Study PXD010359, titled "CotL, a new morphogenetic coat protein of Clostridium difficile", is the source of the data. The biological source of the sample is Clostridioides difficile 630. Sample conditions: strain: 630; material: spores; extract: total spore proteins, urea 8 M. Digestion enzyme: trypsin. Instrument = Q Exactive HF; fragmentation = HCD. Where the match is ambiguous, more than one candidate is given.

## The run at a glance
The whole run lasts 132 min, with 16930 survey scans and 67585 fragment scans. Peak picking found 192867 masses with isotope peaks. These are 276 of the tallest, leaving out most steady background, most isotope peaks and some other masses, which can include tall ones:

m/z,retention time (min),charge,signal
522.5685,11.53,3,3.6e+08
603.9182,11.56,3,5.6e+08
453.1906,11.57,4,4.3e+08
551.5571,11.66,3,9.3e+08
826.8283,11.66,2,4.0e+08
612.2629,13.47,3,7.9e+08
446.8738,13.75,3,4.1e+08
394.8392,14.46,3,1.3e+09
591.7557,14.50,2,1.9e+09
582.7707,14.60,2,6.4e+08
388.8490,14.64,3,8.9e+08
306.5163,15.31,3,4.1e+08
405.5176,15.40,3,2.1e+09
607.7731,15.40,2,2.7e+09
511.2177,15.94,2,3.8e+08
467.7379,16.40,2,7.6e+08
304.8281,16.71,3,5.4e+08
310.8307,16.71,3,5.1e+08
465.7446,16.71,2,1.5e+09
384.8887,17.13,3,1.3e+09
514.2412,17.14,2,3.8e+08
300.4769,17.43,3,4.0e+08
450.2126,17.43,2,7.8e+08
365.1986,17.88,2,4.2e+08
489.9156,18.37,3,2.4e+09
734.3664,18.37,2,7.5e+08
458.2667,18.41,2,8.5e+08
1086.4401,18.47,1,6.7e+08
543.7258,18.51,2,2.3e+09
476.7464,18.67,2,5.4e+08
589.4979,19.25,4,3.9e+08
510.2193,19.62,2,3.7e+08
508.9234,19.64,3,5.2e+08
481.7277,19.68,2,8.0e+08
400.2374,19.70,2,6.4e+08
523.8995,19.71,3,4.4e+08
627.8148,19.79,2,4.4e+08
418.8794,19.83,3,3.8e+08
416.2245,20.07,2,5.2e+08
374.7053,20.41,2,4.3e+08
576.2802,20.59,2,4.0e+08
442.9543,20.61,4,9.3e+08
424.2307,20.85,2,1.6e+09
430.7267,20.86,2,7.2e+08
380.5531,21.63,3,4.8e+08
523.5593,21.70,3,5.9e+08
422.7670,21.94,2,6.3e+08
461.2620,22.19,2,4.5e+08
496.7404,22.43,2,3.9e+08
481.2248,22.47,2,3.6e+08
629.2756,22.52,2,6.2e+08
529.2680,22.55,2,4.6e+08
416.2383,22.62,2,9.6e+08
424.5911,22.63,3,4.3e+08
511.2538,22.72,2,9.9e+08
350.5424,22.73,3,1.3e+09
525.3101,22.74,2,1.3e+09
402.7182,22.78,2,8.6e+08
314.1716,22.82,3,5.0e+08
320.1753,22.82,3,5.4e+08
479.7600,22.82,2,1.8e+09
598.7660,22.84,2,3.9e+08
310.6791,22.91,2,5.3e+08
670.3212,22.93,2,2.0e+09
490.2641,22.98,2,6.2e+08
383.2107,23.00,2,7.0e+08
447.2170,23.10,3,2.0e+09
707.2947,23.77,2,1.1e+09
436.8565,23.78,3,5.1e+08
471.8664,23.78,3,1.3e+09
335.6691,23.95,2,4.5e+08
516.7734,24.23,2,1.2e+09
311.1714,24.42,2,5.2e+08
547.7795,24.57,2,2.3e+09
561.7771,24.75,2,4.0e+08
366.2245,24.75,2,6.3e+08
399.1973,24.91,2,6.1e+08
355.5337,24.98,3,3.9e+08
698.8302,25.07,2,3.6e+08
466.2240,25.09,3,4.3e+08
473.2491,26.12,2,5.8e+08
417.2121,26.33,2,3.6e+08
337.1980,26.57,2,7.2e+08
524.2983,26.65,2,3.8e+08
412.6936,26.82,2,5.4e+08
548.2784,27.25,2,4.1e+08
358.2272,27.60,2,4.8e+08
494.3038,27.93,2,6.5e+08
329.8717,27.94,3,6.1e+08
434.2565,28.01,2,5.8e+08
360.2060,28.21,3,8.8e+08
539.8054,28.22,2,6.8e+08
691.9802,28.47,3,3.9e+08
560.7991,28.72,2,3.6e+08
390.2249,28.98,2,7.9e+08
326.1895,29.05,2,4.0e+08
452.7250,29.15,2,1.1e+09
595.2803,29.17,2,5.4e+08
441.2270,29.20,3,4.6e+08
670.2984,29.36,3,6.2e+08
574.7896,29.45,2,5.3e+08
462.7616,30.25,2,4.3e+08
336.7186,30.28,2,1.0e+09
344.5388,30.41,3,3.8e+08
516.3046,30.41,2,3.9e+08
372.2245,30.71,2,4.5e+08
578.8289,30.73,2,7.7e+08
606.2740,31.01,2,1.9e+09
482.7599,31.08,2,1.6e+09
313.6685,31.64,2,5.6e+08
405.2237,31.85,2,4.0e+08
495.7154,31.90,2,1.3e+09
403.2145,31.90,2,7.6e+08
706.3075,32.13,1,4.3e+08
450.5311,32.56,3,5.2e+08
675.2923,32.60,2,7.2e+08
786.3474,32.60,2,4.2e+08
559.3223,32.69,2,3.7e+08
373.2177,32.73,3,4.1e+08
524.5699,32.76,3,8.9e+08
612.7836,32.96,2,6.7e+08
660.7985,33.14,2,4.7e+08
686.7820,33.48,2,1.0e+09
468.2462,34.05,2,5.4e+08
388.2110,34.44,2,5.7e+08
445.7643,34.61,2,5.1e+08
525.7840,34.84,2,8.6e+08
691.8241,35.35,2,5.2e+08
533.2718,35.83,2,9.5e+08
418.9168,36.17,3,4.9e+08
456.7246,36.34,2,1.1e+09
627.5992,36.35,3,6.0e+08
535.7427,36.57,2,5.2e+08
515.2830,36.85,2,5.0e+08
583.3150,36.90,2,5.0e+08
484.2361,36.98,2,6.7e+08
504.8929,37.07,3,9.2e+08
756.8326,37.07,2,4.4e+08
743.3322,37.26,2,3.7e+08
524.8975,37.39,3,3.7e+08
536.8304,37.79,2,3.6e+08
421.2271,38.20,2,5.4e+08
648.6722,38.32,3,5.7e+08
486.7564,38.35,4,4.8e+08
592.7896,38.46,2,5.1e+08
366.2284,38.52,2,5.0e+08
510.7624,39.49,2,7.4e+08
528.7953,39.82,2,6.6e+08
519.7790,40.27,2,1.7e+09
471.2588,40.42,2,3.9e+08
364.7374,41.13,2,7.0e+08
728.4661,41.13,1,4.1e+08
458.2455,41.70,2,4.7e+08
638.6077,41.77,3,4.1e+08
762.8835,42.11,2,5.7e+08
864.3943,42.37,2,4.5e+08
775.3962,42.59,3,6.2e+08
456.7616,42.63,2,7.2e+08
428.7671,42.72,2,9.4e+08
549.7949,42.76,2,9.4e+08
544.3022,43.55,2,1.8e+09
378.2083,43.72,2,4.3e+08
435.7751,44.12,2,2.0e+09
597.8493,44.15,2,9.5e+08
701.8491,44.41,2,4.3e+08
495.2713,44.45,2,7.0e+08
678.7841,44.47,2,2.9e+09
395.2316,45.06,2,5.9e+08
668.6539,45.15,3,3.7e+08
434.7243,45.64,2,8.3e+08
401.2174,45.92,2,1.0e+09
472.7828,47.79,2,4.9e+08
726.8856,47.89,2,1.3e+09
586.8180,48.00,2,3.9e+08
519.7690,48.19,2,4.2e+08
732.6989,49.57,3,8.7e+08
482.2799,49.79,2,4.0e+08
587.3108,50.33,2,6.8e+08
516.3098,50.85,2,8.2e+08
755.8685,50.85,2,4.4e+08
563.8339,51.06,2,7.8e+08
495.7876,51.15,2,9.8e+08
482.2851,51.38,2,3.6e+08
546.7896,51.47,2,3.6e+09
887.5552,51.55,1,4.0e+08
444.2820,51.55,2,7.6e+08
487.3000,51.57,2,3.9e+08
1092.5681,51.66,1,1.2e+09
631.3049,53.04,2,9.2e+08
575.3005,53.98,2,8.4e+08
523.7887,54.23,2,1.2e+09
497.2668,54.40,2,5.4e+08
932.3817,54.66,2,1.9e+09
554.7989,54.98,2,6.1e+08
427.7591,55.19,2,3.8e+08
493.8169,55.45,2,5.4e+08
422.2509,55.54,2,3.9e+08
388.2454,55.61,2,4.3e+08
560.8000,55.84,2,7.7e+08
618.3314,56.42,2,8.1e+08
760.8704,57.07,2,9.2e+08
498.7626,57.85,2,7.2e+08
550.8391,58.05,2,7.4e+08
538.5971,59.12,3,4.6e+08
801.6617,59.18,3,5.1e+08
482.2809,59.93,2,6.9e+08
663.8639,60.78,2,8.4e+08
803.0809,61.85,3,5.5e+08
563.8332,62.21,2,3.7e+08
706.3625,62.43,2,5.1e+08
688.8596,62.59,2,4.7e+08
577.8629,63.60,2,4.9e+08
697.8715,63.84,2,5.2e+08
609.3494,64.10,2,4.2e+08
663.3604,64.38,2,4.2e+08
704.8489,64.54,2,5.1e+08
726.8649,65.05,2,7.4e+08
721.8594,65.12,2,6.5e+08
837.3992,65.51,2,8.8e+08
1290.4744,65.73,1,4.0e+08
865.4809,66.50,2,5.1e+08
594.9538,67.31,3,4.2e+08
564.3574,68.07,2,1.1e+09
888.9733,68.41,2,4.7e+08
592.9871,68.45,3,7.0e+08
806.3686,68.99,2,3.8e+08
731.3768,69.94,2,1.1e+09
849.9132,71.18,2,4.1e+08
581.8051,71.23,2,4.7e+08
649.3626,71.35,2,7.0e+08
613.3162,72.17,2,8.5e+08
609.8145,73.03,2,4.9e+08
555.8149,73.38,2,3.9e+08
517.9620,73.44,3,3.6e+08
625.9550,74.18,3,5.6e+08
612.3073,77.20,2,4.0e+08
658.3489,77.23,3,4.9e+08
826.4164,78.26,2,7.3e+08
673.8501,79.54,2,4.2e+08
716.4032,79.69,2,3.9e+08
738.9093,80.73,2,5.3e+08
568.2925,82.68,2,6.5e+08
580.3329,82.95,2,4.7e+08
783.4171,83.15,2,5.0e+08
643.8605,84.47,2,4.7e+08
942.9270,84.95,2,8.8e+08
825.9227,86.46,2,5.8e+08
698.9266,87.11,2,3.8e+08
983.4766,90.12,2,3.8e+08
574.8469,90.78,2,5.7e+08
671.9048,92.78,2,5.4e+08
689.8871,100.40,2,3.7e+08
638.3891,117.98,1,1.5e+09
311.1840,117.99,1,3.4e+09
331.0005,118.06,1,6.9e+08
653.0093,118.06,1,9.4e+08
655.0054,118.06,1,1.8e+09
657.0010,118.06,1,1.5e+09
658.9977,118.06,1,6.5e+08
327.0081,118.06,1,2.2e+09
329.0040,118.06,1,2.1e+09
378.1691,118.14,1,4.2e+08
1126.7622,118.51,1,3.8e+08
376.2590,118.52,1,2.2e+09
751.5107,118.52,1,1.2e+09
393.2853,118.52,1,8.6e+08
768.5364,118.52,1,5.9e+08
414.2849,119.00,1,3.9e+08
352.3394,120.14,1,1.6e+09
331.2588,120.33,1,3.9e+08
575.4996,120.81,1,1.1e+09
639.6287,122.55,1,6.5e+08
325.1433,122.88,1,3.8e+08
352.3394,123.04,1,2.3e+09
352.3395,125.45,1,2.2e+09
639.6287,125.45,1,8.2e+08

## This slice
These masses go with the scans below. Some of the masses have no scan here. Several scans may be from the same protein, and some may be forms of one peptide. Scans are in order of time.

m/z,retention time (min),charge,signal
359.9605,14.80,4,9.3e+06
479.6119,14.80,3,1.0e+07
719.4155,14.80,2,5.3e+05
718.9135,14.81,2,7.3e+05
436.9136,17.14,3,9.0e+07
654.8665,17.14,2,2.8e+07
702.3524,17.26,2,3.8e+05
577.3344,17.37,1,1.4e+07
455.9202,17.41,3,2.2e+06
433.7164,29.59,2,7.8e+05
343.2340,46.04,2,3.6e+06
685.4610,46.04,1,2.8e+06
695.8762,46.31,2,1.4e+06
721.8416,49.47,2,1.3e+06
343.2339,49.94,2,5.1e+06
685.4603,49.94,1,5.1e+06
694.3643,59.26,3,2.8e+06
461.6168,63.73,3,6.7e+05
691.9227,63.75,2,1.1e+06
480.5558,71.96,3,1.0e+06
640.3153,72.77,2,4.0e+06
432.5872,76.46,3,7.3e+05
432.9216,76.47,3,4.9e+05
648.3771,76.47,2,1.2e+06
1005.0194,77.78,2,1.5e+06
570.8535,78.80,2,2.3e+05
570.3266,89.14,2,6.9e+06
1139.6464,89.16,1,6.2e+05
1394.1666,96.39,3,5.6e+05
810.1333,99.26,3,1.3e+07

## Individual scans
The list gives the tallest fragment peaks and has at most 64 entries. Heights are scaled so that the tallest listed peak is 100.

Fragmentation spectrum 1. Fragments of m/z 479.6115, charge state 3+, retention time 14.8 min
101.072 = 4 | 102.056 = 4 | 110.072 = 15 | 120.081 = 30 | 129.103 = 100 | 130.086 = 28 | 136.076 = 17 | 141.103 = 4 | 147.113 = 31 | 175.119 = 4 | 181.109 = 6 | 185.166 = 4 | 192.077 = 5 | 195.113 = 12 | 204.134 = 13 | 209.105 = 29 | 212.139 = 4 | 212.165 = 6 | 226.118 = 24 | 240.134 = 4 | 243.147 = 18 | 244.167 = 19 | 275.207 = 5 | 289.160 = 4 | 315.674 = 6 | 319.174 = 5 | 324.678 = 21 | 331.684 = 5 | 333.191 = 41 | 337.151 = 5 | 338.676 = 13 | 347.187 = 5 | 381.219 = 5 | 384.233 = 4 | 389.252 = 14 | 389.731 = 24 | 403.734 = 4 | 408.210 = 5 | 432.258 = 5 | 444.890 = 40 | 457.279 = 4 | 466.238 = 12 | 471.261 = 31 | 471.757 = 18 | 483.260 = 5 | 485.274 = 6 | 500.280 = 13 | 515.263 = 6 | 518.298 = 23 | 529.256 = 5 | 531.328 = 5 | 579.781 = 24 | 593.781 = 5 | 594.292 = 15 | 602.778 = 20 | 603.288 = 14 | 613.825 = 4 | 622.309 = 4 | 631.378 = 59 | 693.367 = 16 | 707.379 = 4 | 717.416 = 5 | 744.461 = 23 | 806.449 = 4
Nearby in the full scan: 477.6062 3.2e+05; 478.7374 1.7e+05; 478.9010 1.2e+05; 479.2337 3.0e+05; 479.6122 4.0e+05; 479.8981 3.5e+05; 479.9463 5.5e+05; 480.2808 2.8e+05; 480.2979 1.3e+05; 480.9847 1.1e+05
Top candidate: AHKEQVIIENKK
Estimated confidence: firm, 99%
Fragment ions: Q immonium at 101.072, E immonium at 102.056, H immonium at 110.072, y1-H2O at 129.103, y1-NH3 at 130.086, y1 at 147.113, a2 at 181.109, b2 at 209.105, y2 at 275.207, b6-NH3^2+ at 338.676, b6^2+ at 347.187, y3 at 389.252, b7^2+ at 403.734, b4 at 466.238, int. KEQV at 485.274, y4-H2O at 500.280, y4 at 518.298, b5 at 594.292, y5 at 631.378, b6 at 693.367, y6 at 744.461, b7 at 806.449

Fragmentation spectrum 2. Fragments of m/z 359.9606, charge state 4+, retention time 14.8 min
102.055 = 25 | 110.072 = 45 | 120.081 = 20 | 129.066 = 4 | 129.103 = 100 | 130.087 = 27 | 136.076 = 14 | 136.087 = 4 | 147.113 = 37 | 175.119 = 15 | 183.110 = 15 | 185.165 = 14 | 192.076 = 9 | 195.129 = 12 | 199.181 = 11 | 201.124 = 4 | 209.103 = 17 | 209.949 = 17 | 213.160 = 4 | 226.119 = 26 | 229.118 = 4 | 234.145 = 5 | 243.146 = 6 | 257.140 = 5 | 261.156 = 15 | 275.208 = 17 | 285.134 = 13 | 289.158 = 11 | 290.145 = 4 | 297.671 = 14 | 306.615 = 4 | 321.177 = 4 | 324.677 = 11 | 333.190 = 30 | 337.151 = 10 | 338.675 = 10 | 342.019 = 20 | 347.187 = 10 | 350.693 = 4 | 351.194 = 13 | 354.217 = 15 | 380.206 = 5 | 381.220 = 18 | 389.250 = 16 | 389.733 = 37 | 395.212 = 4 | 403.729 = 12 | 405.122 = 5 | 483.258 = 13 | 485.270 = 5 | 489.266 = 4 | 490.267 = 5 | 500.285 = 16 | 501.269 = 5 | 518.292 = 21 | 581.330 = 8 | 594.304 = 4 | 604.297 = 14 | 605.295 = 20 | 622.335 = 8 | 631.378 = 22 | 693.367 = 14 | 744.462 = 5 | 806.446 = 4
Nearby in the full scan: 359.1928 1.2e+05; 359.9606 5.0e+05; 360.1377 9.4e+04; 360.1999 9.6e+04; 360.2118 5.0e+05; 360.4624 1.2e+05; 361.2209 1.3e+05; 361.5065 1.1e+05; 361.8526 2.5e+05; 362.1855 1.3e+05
Same neutral mass as scan 1, at another charge and at about the same time. Recurring here: scan 1's b7, b7^2+, y1, y2, y3, y4, y5 and y6.
Top candidate: AHKEQVIIENKK
Estimated confidence: firm, 99%
Fragment ions: E immonium at 102.055, H immonium at 110.072, y1-H2O at 129.103, y1-NH3 at 130.087, y1 at 147.113, y3^2+ at 195.129, b2 at 209.103, y2 at 275.208, b6-NH3^2+ at 338.675, b6^2+ at 347.187, y3 at 389.250, b7-NH3^2+ at 395.212, b7^2+ at 403.729, int. KEQV at 485.270, y4-H2O at 500.285, y4-NH3 at 501.269, y4 at 518.292, b5 at 594.304, y5 at 631.378, b6 at 693.367, y6 at 744.462, b7 at 806.446

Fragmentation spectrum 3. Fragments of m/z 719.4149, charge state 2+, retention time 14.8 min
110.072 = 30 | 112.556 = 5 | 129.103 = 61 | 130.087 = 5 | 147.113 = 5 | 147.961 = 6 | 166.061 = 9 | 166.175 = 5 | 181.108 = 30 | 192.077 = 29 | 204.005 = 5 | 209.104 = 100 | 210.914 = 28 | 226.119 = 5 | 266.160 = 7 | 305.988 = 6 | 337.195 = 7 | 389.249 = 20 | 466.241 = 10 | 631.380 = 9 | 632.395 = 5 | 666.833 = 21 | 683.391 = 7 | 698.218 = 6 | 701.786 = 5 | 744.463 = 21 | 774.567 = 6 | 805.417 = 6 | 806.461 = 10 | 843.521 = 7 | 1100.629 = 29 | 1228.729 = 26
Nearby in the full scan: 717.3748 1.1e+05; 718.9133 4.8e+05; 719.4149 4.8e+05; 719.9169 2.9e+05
Top candidate: AHKEQVIIENKK picked at isotope +1
Estimated confidence: firm, 99%
Fragment ions: H immonium at 110.072, y1-H2O at 129.103, y1-NH3 at 130.087, y1 at 147.113, a2 at 181.108, b2 at 209.104, int. HK at 266.160, b3 at 337.195, y3 at 389.249, b4 at 466.241, y5 at 631.380, y11^2+ at 683.391, y6 at 744.463, b7 at 806.461, y7 at 843.521, y9 at 1100.629, y10 at 1228.729

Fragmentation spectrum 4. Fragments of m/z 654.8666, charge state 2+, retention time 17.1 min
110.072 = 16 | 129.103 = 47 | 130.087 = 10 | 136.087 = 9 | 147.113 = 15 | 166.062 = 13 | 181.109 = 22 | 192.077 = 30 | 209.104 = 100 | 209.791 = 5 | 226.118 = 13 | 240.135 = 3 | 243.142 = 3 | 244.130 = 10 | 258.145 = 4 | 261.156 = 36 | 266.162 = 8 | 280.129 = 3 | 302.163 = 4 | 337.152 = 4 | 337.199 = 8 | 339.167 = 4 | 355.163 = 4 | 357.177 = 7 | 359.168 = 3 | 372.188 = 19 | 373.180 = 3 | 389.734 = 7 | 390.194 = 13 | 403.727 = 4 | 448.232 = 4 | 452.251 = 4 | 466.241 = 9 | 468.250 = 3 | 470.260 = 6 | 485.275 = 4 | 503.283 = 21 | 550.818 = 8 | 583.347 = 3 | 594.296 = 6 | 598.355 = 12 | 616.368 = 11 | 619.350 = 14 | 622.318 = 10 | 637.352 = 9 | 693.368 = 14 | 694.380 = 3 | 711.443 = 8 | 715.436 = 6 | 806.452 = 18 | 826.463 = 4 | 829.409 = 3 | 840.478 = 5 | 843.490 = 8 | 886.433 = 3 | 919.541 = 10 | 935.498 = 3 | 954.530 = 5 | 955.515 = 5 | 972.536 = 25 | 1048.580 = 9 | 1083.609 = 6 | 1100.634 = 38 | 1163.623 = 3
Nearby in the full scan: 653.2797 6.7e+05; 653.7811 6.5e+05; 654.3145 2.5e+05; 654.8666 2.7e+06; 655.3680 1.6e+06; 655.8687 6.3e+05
Relative to scan 1, this peptide measures about 128.09 Da lighter. The peaks in common include scan 1's b2, b4, b5, b6, b7, b7^2+ and y1. Shifted by that mass: that scan's y3 to 261.156 (y2 here), y4 to 390.194 (y3 here), y5 to 503.283 (y4 here), y6 to 616.368 (y5 here).
Top candidate: AHKEQVIIENK
Estimated confidence: firm, 99%
Fragment ions: H immonium at 110.072, y1-H2O at 129.103, y1-NH3 at 130.087, y1 at 147.113, a2 at 181.109, b2 at 209.104, int. KE-H2O at 240.135, y2-NH3 at 244.130, int. KE at 258.145, y2 at 261.156, int. HK at 266.162, b3 at 337.199, int. EQV-H2O at 339.167, int. EQV at 357.177, y3-H2O at 372.188, y3 at 390.194, b7^2+ at 403.727, b4-H2O at 448.232, b4 at 466.241, int. EQVI at 470.260, y4-H2O at 485.275, y4 at 503.283, y9^2+ at 550.818, b5 at 594.296, y5-H2O at 598.355, y5 at 616.368, y10^2+ at 619.350, b6 at 693.368, y6 at 715.436, b7 at 806.452, y7-NH3 at 826.463, y7 at 843.490, b8 at 919.541, y8-H2O at 954.530, y8-NH3 at 955.515, y8 at 972.536, b9 at 1048.580, y9-NH3 at 1083.609, y9 at 1100.634

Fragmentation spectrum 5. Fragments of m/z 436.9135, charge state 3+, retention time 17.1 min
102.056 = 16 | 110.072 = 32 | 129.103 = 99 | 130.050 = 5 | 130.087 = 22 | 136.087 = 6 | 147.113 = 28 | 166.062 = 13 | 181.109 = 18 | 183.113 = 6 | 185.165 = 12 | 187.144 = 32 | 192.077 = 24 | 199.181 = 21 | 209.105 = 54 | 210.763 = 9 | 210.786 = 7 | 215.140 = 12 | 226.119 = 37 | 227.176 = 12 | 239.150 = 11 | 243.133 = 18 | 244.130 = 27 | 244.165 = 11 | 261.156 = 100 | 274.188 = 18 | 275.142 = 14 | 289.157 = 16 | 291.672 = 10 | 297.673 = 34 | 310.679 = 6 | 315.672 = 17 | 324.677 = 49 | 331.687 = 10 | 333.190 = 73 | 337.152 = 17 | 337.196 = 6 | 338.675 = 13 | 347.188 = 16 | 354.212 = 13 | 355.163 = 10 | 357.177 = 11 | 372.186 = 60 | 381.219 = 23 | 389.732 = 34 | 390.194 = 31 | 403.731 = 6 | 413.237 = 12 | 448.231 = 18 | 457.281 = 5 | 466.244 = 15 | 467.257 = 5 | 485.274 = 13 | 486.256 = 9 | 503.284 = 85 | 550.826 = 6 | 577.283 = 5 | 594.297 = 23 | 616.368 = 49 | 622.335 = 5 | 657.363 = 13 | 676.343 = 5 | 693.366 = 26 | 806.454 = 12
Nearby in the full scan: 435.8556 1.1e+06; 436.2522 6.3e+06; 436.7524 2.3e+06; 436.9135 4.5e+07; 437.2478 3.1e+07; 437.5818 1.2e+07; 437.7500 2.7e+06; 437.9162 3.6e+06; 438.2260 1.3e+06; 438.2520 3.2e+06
The same neutral mass as scan 4, at another charge and at about the same time. Shared peaks include scan 4's b7, b7^2+, y1, y2, y3, y4, y5 and y9^2+.
Top candidate: AHKEQVIIENK
Estimated confidence: firm, 99%
Fragment ions: E immonium at 102.056, H immonium at 110.072, y1-H2O at 129.103, y1-NH3 at 130.087, y1 at 147.113, a2 at 181.109, int. II-CO at 199.181, b2 at 209.105, int. IE-CO at 215.140, int. II at 227.176, int. IE at 243.133, y2-NH3 at 244.130, y2 at 261.156, b3 at 337.196, b6-NH3^2+ at 338.675, b6^2+ at 347.188, int. EQV at 357.177, y3-H2O at 372.186, y3 at 390.194, b7^2+ at 403.731, y10^3+ at 413.237, b4-H2O at 448.231, b4 at 466.244, y4-H2O at 485.274, y4-NH3 at 486.256, y4 at 503.284, y9^2+ at 550.826, b5-NH3 at 577.283, b5 at 594.297, y5 at 616.368, b6-NH3 at 676.343, b6 at 693.366, b7 at 806.454

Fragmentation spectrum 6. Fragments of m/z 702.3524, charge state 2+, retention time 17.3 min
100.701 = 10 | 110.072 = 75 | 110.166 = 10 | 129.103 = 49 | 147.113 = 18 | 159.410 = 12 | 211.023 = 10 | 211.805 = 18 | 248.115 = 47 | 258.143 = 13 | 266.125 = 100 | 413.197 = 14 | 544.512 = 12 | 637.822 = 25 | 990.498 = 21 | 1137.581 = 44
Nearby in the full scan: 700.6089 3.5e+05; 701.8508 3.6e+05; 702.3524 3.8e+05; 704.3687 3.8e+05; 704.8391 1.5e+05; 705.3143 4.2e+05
Top candidate: GAHFLNKEETEK picked at isotope +1
Estimated confidence: good, 90%
Fragment ions: H immonium at 110.072, y1-H2O at 129.103, y1 at 147.113, b3-H2O at 248.115, y2-H2O at 258.143, b3 at 266.125, b4 at 413.197, y10^2+ at 637.822, y9 at 1137.581

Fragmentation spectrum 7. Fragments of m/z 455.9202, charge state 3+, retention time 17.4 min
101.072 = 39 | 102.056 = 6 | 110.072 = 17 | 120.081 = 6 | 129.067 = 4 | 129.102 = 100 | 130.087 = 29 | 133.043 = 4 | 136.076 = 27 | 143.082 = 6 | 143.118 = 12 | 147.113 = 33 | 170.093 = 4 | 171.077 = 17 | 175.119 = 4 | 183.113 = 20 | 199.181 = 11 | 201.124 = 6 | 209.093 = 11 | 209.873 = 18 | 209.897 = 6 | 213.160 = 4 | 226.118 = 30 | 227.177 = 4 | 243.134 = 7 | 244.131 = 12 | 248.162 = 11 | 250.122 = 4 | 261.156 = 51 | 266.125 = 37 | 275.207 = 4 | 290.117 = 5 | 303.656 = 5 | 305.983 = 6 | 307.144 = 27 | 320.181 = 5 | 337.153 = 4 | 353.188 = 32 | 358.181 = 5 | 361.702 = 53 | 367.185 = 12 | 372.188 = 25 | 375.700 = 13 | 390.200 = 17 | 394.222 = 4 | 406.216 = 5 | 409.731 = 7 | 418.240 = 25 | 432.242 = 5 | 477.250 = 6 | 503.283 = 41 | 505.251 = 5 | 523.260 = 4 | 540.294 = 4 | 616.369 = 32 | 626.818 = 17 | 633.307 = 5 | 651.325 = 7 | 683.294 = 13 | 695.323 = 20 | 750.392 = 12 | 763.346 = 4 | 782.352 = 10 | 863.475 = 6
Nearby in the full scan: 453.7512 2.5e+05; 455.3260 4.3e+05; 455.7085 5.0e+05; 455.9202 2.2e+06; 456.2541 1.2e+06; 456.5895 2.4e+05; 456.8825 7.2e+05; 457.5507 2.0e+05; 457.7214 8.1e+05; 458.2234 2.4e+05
Top candidate: (cam)-AHKEQVIIENK
Estimated confidence: tentative, 45%
Could also be: AH(cam)KEQVIIENK, tentative, 40%; anything else, speculative, 15%
Fragment ions (first sequence): a1 at 101.072, E immonium at 102.056, H immonium at 110.072, b1 at 129.067, y1-H2O at 129.102, y1-NH3 at 130.087, y1 at 147.113, int. II-CO at 199.181, int. VI at 213.160, int. II at 227.177, int. IE at 243.134, y2-NH3 at 244.131, y2 at 261.156, b2 at 266.125, b6-NH3^2+ at 367.185, y3-H2O at 372.188, b6^2+ at 375.700, y3 at 390.200, b3 at 394.222, b7^2+ at 432.242, y4 at 503.283, b4-H2O at 505.251, b4 at 523.260, y5 at 616.369, b5-H2O at 633.307, b5 at 651.325, b6 at 750.392, b7 at 863.475

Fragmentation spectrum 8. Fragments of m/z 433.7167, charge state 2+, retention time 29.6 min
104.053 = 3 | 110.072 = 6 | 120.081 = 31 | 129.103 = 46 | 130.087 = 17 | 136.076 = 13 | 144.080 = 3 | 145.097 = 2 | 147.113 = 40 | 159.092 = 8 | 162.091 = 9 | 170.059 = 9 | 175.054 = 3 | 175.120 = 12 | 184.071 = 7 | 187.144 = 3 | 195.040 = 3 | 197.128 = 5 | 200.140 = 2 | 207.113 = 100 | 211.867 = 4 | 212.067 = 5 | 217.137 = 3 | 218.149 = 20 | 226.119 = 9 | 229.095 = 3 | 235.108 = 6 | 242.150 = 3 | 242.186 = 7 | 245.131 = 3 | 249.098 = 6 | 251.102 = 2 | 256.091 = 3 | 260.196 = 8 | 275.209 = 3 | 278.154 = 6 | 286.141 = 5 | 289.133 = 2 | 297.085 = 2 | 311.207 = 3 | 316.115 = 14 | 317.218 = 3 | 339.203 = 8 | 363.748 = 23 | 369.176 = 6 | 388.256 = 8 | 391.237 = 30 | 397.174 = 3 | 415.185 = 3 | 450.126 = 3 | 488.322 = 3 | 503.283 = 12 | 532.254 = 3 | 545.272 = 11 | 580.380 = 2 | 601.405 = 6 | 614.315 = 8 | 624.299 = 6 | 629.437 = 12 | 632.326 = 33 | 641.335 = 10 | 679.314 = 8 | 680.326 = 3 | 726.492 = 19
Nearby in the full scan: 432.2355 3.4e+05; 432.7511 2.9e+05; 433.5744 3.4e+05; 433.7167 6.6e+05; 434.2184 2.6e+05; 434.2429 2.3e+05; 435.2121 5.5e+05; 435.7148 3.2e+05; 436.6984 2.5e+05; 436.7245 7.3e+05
Top candidate: SFEDAVAK
Estimated confidence: good, 95%
Fragment ions: F immonium at 120.081, y1-H2O at 129.103, y1-NH3 at 130.087, y1 at 147.113, y2-H2O at 200.140, a2 at 207.113, y2 at 218.149, b2 at 235.108, int. AVA at 242.150, int. DAV at 286.141, int. EDA at 316.115, y3 at 317.218, y4 at 388.256, int. EDAV at 415.185, y5 at 503.283, y6-H2O at 614.315, y6 at 632.326

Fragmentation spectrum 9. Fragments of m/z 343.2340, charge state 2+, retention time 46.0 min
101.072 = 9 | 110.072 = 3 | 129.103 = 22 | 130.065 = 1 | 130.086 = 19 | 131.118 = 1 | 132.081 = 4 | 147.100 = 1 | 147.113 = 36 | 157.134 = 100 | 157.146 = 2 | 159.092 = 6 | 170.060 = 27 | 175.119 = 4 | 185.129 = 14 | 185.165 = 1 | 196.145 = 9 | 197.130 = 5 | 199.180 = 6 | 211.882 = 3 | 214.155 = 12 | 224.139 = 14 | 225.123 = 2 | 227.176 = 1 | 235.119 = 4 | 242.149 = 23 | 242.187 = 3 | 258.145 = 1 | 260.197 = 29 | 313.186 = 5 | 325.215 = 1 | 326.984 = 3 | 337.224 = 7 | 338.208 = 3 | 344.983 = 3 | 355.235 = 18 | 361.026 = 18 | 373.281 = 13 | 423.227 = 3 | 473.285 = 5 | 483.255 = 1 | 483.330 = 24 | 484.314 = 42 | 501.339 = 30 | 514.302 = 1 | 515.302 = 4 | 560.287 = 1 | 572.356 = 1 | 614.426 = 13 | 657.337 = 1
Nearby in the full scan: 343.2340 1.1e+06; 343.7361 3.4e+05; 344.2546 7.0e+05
Top candidate: ALGLAIK
Estimated confidence: firm, 98%
Fragment ions: y1-H2O at 129.103, y1-NH3 at 130.086, y1 at 147.113, a2 at 157.134, b2 at 185.129, a3 at 214.155, b3-H2O at 224.139, b3 at 242.149, y2-H2O at 242.187, y2 at 260.197, b4-H2O at 337.224, b4 at 355.235, y5-NH3 at 484.314, y5 at 501.339, y6 at 614.426

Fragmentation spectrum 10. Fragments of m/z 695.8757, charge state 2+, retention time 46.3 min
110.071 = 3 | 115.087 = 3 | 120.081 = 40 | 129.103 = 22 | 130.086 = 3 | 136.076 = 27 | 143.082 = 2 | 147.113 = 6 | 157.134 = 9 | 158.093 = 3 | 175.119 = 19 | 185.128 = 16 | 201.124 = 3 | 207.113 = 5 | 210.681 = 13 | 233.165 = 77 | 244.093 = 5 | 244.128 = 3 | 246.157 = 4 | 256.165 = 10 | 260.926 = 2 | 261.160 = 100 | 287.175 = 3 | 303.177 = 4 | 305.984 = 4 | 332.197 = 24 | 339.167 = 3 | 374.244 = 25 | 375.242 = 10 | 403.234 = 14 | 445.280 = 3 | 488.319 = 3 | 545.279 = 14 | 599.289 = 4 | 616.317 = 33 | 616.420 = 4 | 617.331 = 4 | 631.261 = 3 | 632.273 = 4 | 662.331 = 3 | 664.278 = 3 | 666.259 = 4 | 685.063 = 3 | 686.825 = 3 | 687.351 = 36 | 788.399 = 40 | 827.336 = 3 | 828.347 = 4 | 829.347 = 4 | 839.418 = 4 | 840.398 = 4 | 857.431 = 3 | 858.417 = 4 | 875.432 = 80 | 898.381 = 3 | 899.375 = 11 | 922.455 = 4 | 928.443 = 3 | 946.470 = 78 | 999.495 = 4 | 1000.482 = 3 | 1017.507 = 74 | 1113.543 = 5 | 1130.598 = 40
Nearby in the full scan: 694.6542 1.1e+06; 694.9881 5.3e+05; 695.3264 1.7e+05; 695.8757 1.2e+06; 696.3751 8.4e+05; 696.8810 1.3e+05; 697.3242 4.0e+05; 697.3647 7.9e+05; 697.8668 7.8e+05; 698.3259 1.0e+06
Top candidate: IFLAASTAANQQR
Estimated confidence: firm, 99%
Fragment ions: int. AA-CO at 115.087, F immonium at 120.081, int. AA at 143.082, int. LA-CO at 157.134, y1-NH3 at 158.093, y1 at 175.119, int. LA at 185.128, a2 at 233.165, int. TAA at 244.128, int. LAA at 256.165, b2 at 261.160, y2 at 303.177, int. FLA at 332.197, b3 at 374.244, int. FLAA at 403.234, b4 at 445.280, y4 at 545.279, y5-NH3 at 599.289, y5 at 616.317, y6 at 687.351, y7 at 788.399, y8 at 875.432, y9 at 946.470, y10-H2O at 999.495, y10-NH3 at 1000.482, y10 at 1017.507, y11 at 1130.598

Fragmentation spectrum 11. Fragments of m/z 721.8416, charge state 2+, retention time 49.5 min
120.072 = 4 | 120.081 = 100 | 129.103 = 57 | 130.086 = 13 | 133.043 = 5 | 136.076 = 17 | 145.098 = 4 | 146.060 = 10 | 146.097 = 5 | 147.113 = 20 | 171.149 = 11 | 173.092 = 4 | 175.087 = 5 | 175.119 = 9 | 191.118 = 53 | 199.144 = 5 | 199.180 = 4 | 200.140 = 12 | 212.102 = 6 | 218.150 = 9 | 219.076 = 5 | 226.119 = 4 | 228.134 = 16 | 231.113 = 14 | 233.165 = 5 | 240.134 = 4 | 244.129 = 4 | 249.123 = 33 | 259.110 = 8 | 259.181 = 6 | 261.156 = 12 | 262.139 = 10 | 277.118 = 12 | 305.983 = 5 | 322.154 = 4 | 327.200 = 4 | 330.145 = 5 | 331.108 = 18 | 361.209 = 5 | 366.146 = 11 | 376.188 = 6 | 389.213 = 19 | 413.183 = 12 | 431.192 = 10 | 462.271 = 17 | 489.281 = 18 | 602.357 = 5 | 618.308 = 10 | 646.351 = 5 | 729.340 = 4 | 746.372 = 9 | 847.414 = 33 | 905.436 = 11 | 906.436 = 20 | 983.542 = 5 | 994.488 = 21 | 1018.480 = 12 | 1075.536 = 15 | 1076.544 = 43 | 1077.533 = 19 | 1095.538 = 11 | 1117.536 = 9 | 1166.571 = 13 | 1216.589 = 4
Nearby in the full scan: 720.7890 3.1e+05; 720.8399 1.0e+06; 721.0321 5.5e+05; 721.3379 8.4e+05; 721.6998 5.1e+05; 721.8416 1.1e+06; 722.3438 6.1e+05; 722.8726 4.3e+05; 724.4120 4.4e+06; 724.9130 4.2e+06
Top candidate: EFATFTQEQVDK
Estimated confidence: firm, 99%
Fragment ions: F immonium at 120.081, y1-H2O at 129.103, y1-NH3 at 130.086, y1 at 147.113, y2-H2O at 244.129, a2 at 249.123, b2-H2O at 259.110, y2 at 262.139, b2 at 277.118, b3-H2O at 330.145, y3 at 361.209, b4-H2O at 431.192, y5 at 618.308, y6-NH3 at 729.340, y6 at 746.372, y7 at 847.414, y8 at 994.488, y9-H2O at 1077.533, y9 at 1095.538, y10 at 1166.571

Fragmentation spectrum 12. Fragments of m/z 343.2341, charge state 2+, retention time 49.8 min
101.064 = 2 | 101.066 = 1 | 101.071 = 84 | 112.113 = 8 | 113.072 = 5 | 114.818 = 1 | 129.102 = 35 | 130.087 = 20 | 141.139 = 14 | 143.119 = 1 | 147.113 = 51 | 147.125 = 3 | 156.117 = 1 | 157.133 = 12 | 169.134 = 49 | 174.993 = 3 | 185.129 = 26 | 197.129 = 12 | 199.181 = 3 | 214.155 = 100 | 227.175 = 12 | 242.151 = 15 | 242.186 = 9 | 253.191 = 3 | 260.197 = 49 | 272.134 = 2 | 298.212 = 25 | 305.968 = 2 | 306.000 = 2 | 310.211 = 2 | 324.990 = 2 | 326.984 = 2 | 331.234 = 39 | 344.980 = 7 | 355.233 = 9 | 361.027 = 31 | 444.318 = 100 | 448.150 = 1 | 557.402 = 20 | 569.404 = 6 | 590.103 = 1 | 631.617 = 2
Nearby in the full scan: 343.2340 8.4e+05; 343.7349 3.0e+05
The same precursor as scan 9, but 4 min later. Recurring here: that scan's b2, b3, b4, y1 and y2.
Top candidate: ALGLAIK
Estimated confidence: good, 95%
Fragment ions: y1-H2O at 129.102, y1-NH3 at 130.087, y1 at 147.113, a2 at 157.133, b2 at 185.129, a3 at 214.155, b3 at 242.151, y2-H2O at 242.186, y2 at 260.197, int. LAI at 298.212, y3 at 331.234, b4 at 355.233, y4 at 444.318

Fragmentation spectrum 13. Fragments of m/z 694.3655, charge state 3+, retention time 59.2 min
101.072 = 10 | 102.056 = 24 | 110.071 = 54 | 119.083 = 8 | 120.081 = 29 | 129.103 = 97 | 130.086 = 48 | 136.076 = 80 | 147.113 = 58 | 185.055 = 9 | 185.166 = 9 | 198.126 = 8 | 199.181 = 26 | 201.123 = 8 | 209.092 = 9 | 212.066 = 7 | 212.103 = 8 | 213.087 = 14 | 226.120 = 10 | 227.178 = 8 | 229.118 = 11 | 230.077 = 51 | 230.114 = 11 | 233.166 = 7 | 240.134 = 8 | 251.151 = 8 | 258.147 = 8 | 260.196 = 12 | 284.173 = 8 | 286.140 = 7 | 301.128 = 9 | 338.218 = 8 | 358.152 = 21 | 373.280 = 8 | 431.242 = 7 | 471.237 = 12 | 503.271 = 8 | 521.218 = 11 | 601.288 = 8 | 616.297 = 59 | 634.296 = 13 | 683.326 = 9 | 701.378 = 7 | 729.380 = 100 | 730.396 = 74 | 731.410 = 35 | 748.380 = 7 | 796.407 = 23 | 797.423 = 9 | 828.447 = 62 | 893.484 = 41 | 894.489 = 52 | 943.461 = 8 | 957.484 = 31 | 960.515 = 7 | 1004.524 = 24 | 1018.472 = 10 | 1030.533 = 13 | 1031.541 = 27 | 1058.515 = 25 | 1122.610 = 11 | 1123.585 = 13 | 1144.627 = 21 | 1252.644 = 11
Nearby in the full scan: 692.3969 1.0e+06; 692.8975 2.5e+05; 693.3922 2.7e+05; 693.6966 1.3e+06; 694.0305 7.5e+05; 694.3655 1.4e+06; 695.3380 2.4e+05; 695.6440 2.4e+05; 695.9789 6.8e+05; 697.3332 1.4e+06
Top candidate: not identified

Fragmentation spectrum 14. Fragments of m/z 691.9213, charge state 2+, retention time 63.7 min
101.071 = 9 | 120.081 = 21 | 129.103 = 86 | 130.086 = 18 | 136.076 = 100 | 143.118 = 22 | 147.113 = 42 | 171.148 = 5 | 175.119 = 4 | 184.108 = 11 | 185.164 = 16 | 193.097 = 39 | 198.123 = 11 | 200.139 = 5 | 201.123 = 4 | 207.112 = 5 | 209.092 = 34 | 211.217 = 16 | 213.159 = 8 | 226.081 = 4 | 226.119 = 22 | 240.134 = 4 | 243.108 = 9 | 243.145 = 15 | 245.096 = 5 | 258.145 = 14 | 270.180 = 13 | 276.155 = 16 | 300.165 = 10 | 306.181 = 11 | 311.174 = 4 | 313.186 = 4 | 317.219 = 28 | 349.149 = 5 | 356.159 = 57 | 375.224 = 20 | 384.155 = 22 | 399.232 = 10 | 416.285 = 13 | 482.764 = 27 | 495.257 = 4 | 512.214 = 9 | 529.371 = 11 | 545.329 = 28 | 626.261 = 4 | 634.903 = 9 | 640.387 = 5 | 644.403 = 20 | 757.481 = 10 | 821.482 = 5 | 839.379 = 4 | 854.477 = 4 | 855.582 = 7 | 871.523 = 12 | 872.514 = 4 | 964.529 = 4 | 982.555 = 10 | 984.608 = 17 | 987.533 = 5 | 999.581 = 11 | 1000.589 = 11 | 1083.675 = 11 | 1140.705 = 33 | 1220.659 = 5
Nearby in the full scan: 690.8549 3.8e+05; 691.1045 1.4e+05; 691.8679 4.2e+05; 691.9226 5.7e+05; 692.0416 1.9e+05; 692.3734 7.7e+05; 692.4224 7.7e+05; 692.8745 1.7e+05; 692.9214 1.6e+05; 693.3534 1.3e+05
Top candidate: NKGVENLVLVGIK
Estimated confidence: firm, 99%
Fragment ions: y1-H2O at 129.103, y1-NH3 at 130.086, y1 at 147.113, b2-NH3 at 226.119, b2 at 243.145, int. LVG at 270.180, b3 at 300.165, y3 at 317.219, b4 at 399.232, y4 at 416.285, y5 at 529.371, y12^2+ at 634.903, b8 at 854.477, y8 at 855.582, y9 at 984.608, y10 at 1083.675, y11 at 1140.705

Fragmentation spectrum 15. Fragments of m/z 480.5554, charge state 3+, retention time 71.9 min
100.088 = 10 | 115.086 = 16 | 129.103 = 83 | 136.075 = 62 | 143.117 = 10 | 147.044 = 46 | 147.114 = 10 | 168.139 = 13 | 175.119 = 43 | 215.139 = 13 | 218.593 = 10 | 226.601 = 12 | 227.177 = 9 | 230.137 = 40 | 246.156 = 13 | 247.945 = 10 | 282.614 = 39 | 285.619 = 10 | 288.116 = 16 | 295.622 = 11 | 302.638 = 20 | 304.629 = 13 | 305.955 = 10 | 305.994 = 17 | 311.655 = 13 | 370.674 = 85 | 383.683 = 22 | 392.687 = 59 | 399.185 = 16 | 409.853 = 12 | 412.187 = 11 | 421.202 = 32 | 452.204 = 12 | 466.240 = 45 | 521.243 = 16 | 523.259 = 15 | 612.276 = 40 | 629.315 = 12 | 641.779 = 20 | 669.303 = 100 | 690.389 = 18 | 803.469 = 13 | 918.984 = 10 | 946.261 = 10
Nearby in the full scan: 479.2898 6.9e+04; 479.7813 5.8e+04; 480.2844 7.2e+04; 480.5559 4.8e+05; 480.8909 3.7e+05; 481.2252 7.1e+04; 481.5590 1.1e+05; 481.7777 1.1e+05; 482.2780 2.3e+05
Top candidate: no peptide assigned

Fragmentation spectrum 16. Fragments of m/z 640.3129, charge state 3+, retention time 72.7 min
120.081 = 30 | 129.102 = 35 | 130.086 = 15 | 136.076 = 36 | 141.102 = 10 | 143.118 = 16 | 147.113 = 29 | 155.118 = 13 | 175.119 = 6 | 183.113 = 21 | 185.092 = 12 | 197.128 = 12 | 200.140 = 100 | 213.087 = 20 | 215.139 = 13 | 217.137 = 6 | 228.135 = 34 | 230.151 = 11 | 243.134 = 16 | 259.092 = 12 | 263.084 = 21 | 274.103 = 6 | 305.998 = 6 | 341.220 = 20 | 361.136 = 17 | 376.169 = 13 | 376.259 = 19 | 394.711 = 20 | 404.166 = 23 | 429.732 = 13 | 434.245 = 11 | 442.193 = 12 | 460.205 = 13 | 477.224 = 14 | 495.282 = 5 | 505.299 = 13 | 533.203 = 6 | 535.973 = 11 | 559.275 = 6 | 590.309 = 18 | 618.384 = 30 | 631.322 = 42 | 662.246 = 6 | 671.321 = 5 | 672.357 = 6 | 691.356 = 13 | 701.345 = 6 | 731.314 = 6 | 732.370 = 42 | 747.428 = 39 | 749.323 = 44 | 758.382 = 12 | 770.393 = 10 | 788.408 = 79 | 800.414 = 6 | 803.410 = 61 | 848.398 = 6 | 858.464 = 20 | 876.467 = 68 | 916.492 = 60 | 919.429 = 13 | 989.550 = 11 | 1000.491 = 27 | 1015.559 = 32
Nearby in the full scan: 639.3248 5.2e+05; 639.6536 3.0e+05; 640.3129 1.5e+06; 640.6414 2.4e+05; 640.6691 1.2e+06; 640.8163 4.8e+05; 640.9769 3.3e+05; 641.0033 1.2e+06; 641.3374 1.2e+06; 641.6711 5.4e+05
Top candidate: HTTFFDVAPDPTLAC(cam)AR
Estimated confidence: good, 90%
Fragment ions: F immonium at 120.081, y1 at 175.119, y7^2+ at 394.711, y4 at 477.224, y5 at 590.309, y6 at 691.356, b6-H2O at 731.314, b6 at 749.323, y7-H2O at 770.393, y7 at 788.408, b7 at 848.398, b8 at 919.429, y9 at 1000.491

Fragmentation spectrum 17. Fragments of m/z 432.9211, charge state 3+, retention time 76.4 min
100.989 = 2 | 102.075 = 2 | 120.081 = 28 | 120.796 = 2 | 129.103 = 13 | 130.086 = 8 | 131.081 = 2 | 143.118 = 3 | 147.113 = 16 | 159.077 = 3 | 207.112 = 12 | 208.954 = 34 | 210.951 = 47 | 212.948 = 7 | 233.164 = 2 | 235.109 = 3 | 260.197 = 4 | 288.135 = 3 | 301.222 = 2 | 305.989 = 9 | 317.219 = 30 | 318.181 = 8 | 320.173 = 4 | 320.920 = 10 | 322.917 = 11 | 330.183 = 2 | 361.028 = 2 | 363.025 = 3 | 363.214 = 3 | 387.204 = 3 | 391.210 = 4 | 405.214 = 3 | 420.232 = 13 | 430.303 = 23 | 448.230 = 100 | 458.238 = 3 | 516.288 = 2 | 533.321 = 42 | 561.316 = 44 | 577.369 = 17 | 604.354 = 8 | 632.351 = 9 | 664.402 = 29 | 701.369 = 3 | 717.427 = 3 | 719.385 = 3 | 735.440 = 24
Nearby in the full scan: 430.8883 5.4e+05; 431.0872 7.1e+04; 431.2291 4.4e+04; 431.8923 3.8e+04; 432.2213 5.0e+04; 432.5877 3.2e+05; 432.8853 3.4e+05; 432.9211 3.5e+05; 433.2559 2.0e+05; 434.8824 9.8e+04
Top candidate: RYAGIASFLGLK picked at isotope +1
Estimated confidence: firm, 99%
Fragment ions: F immonium at 120.081, y1-H2O at 129.103, y1-NH3 at 130.086, int. AS-CO at 131.081, y1 at 147.113, int. AS at 159.077, int. YA-CO at 207.112, int. YA at 235.109, y2 at 260.197, y3 at 317.219, int. FLG at 318.181, b2 at 320.173, a3 at 363.214, b3 at 391.210, int. YAGI at 405.214, y4 at 430.303, b4 at 448.230, a5 at 533.321, b5 at 561.316, y5 at 577.369, a6 at 604.354, b6 at 632.351, y6 at 664.402, b7-H2O at 701.369, y7-H2O at 717.427, b7 at 719.385, y7 at 735.440

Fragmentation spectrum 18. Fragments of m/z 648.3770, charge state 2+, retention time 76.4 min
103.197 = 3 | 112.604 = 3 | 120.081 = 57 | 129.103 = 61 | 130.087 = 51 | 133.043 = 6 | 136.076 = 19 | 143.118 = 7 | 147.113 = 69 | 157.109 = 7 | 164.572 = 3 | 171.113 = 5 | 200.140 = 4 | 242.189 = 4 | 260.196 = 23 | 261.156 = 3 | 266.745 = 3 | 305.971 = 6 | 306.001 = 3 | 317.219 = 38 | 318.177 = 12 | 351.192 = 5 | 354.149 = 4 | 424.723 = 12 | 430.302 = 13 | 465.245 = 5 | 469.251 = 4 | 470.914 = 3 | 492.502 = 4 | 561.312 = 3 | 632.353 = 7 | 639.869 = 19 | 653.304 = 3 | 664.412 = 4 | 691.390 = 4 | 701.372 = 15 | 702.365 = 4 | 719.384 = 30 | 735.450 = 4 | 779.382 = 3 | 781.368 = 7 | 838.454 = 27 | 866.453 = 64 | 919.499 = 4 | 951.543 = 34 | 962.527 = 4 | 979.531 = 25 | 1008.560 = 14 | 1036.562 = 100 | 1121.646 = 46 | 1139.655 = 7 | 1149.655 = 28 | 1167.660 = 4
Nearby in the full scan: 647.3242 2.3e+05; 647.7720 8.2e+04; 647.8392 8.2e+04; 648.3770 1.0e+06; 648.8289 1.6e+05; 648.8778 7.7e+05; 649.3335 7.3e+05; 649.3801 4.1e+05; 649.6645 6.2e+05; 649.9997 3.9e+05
Top candidate: RYAGIASFLGLK
Estimated confidence: firm, 99%
Fragment ions: F immonium at 120.081, y1-H2O at 129.103, y1-NH3 at 130.087, Y immonium at 136.076, int. GI-CO at 143.118, y1 at 147.113, int. GI at 171.113, y2-H2O at 242.189, y2 at 260.196, y3 at 317.219, b7-H2O^2+ at 351.192, b8-H2O^2+ at 424.723, y4 at 430.302, b5 at 561.312, b6 at 632.353, p-NH3^2+ at 639.869, y6 at 664.412, a7 at 691.390, b7-H2O at 701.372, b7-NH3 at 702.365, b7 at 719.384, y7 at 735.450, a8 at 838.454, b8 at 866.453, a9 at 951.543, b9-NH3 at 962.527, b9 at 979.531, a10 at 1008.560, b10 at 1036.562, y11-H2O at 1121.646, y11 at 1139.655, b11 at 1149.655

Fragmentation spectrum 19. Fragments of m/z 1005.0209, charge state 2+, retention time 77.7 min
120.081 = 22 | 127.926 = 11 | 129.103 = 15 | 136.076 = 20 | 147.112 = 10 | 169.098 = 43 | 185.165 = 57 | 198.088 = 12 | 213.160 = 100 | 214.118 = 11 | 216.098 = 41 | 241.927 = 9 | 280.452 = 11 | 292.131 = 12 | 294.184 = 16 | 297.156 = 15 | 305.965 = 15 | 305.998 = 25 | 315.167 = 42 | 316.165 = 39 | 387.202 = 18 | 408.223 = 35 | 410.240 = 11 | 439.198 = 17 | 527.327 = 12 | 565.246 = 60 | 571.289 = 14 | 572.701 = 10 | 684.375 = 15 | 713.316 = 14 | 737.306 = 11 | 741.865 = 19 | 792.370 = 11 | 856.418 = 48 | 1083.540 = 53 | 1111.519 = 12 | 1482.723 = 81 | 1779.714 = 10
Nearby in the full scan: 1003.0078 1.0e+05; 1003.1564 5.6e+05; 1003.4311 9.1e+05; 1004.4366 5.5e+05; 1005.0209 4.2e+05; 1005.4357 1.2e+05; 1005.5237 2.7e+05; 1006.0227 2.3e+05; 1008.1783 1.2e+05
Top candidate: VLVNTPSSQGGIGDLYNFK
Estimated confidence: firm, 99%
Fragment ions: F immonium at 120.081, y1-H2O at 129.103, Y immonium at 136.076, y1 at 147.112, a2 at 185.165, int. NT-H2O at 198.088, b2 at 213.160, int. VN at 214.118, int. NT at 216.098, y2 at 294.184, int. VNT-H2O at 297.156, int. VNT at 315.167, y3 at 408.223, b5 at 527.327, y4 at 571.289, y5 at 684.375, y14^2+ at 741.865, y7 at 856.418, y10 at 1083.540, y14 at 1482.723

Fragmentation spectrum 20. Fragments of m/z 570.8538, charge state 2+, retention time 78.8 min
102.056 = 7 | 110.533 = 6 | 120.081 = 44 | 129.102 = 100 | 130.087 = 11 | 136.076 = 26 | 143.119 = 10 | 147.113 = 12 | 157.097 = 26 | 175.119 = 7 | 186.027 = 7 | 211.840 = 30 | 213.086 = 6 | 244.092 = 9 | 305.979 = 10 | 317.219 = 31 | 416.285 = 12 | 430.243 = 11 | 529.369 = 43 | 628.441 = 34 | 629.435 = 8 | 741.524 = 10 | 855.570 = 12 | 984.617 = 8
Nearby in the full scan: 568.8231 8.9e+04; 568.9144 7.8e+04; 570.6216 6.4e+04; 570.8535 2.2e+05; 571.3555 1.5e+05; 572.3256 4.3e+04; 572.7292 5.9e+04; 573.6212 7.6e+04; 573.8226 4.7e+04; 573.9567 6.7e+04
Relative to scan 14, the neutral mass is about 242.13 Da lighter. The peaks in common include scan 14's y1, y3, y4, y5, y8 and y9. Shifted by that mass: scan 14's b4 to 157.097 (b2 here).
Top candidate: GVENLVLVGIK
Estimated confidence: firm, 99%
Fragment ions: E immonium at 102.056, a2 at 129.102, y1-NH3 at 130.087, y1 at 147.113, b2 at 157.097, int. EN at 244.092, y3 at 317.219, y4 at 416.285, y5 at 529.369, y6 at 628.441, y7 at 741.524, y8 at 855.570, y9 at 984.617

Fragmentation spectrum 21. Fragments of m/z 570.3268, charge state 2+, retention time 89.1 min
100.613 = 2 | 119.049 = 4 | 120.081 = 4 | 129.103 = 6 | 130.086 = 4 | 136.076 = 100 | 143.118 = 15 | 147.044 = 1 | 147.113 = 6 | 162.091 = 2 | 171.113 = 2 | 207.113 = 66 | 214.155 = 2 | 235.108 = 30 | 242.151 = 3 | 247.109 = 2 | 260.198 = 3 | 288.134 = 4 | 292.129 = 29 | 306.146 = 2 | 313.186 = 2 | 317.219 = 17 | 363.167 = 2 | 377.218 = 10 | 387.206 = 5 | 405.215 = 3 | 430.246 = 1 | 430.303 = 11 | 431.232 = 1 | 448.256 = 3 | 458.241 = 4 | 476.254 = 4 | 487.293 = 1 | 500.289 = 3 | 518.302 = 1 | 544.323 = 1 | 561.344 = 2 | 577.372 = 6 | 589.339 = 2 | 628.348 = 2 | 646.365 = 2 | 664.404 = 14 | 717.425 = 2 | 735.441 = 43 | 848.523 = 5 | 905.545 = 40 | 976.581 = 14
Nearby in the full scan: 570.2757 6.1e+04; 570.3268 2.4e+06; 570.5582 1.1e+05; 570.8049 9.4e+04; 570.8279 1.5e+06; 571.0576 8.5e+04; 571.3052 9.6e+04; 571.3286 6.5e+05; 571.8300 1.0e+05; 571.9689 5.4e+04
Against scan 18, the neutral mass is about 156.10 Da lighter. Recurring here: scan 18's y1, y2, y3, y4, y6 and y7. Shifted by that mass: that scan's b5 to 405.215 (b4 here), b6 to 476.254 (b5 here).
Top candidate: YAGIASFLGLK
Estimated confidence: firm, 99%
Fragment ions: F immonium at 120.081, y1-H2O at 129.103, y1-NH3 at 130.086, Y immonium at 136.076, int. GI-CO at 143.118, y1 at 147.113, int. GI at 171.113, a2 at 207.113, b2 at 235.108, int. AGI at 242.151, y2 at 260.198, int. ASF-H2O at 288.134, b3 at 292.129, int. ASF at 306.146, int. AGIA at 313.186, y3 at 317.219, a4 at 377.218, b4-H2O at 387.206, b4 at 405.215, y4 at 430.303, a5 at 448.256, b5-H2O at 458.241, b5 at 476.254, y5 at 577.372, y6 at 664.404, y7-H2O at 717.425, y7 at 735.441, y8 at 848.523, y9 at 905.545, y10 at 976.581

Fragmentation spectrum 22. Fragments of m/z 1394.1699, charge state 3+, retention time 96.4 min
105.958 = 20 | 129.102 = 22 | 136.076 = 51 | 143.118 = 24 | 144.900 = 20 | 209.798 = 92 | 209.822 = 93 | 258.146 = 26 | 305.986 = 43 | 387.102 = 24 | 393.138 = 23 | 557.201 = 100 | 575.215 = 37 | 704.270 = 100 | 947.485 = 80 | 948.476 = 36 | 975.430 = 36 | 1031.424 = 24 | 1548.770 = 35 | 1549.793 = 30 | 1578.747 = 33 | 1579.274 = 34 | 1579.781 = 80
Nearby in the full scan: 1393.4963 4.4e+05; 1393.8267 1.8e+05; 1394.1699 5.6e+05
Top candidate: none found

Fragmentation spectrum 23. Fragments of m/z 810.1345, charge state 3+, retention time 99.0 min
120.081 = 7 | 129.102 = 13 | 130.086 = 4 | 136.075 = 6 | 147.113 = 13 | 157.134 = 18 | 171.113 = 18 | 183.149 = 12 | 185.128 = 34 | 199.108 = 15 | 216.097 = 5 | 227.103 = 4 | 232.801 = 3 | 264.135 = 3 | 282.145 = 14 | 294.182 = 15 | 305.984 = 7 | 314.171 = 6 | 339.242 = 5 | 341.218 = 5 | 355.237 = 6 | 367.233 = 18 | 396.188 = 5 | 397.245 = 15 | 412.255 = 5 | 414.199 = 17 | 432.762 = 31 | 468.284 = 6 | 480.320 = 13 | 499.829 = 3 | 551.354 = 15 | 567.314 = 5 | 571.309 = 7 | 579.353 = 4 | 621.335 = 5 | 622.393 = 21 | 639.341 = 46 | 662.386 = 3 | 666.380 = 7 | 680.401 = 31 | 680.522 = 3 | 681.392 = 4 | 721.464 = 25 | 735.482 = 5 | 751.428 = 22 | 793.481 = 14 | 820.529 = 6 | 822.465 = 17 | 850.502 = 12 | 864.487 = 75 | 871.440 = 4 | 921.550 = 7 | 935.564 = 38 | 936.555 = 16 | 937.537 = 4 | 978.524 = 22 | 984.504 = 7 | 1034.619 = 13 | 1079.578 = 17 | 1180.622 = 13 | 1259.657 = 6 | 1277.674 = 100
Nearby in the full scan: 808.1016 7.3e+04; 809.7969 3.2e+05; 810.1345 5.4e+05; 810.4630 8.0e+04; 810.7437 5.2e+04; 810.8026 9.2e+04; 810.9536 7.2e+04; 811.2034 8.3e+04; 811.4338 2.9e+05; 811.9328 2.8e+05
Top candidate: IAEPVGVLSAVIPTTNPTSTAIFK picked at isotope +2
Estimated confidence: good, 90%
Fragment ions: F immonium at 120.081, y1-H2O at 129.102, y1-NH3 at 130.086, y1 at 147.113, a2 at 157.134, int. AV at 171.113, b2 at 185.128, int. PT at 199.108, int. TN at 216.097, int. EP at 227.103, y2 at 294.182, b3 at 314.171, int. PTTN at 414.199, b6 at 567.314, int. PTSTAI at 571.309, y5 at 579.353, y12^2+ at 639.341, b7 at 666.380, y8 at 864.487, b10 at 937.537, y9 at 978.524, y10 at 1079.578, y11 at 1180.622, y12-H2O at 1259.657, y12 at 1277.674

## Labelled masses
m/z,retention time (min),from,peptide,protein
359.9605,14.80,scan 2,AHKEQVIIENKK,Aldehyde-alcohol dehydrogenase (A0AB74Q8D4)
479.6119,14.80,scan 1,AHKEQVIIENKK,Aldehyde-alcohol dehydrogenase (A0AB74Q8D4)
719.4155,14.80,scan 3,AHKEQVIIENKK picked at isotope +1,Aldehyde-alcohol dehydrogenase (A0AB74Q8D4)
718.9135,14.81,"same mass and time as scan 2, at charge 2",AHKEQVIIENKK,Aldehyde-alcohol dehydrogenase (A0AB74Q8D4)
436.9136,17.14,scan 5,AHKEQVIIENK,Aldehyde-alcohol dehydrogenase (A0AB74Q8D4)
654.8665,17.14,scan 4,AHKEQVIIENK,Aldehyde-alcohol dehydrogenase (A0AB74Q8D4)
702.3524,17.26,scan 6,GAHFLNKEETEK picked at isotope +1,a variant or close relative of Aldehyde-alcohol dehydrogenase (A0AB74Q8D4)
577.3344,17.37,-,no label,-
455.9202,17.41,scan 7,(cam)-AHKEQVIIENK (site uncertain),Aldehyde-alcohol dehydrogenase (A0AB74Q8D4)
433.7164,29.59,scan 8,SFEDAVAK,a variant or close relative of Aldehyde-alcohol dehydrogenase (A0AB74Q8D4)
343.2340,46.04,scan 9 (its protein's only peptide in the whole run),ALGLAIK,"Transcriptional regulator, HTH-type Tn916-like,CTn6-Orf6 (Q180H4) (rests on one peptide)"
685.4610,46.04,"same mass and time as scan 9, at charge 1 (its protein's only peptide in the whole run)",ALGLAIK,"Transcriptional regulator, HTH-type Tn916-like,CTn6-Orf6 (Q180H4) (rests on one peptide)"
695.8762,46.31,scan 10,IFLAASTAANQQR,a variant or close relative of Aldehyde-alcohol dehydrogenase (A0AB74Q8D4)
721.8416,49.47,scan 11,EFATFTQEQVDK,a variant or close relative of Aldehyde-alcohol dehydrogenase (A0AB74Q8D4)
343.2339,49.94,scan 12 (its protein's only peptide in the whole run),ALGLAIK,"Transcriptional regulator, HTH-type Tn916-like,CTn6-Orf6 (Q180H4) (rests on one peptide)"
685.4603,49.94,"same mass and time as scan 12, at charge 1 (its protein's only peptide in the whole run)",ALGLAIK,"Transcriptional regulator, HTH-type Tn916-like,CTn6-Orf6 (Q180H4) (rests on one peptide)"
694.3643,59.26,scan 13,no label,-
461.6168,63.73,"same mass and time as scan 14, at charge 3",NKGVENLVLVGIK,pyrR
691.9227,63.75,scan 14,NKGVENLVLVGIK,pyrR
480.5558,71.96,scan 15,no label,-
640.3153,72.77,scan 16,HTTFFDVAPDPTLAC(cam)AR,a variant or close relative of Aldehyde-alcohol dehydrogenase (A0AB74Q8D4)
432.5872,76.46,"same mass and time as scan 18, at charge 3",RYAGIASFLGLK,a variant or close relative of Aldehyde-alcohol dehydrogenase (A0AB74Q8D4)
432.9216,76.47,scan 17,RYAGIASFLGLK picked at isotope +1,a variant or close relative of Aldehyde-alcohol dehydrogenase (A0AB74Q8D4)
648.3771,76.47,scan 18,RYAGIASFLGLK,a variant or close relative of Aldehyde-alcohol dehydrogenase (A0AB74Q8D4)
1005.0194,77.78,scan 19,VLVNTPSSQGGIGDLYNFK,a variant or close relative of Aldehyde-alcohol dehydrogenase (A0AB74Q8D4)
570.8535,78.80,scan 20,GVENLVLVGIK,pyrR
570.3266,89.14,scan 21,YAGIASFLGLK,a variant or close relative of Aldehyde-alcohol dehydrogenase (A0AB74Q8D4)
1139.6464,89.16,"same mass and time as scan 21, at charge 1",YAGIASFLGLK,a variant or close relative of Aldehyde-alcohol dehydrogenase (A0AB74Q8D4)
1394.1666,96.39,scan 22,no label,-
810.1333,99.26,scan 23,IAEPVGVLSAVIPTTNPTSTAIFK picked at isotope +2,a variant or close relative of Aldehyde-alcohol dehydrogenase (A0AB74Q8D4)

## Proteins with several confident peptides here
- Scans 1, 2, 3, 4, 5, 6, 7, 8, 10, 11, 16, 17, 18, 19, 21 and 23: 11 peptides of Aldehyde-alcohol dehydrogenase (adhE_1, A0AB74Q8D4) or of its close relatives.
- Scans 14 and 20: 2 peptides of Bifunctional protein PyrR (pyrR, Q182T5). These scans cover residues 28-40 of its 177 residues.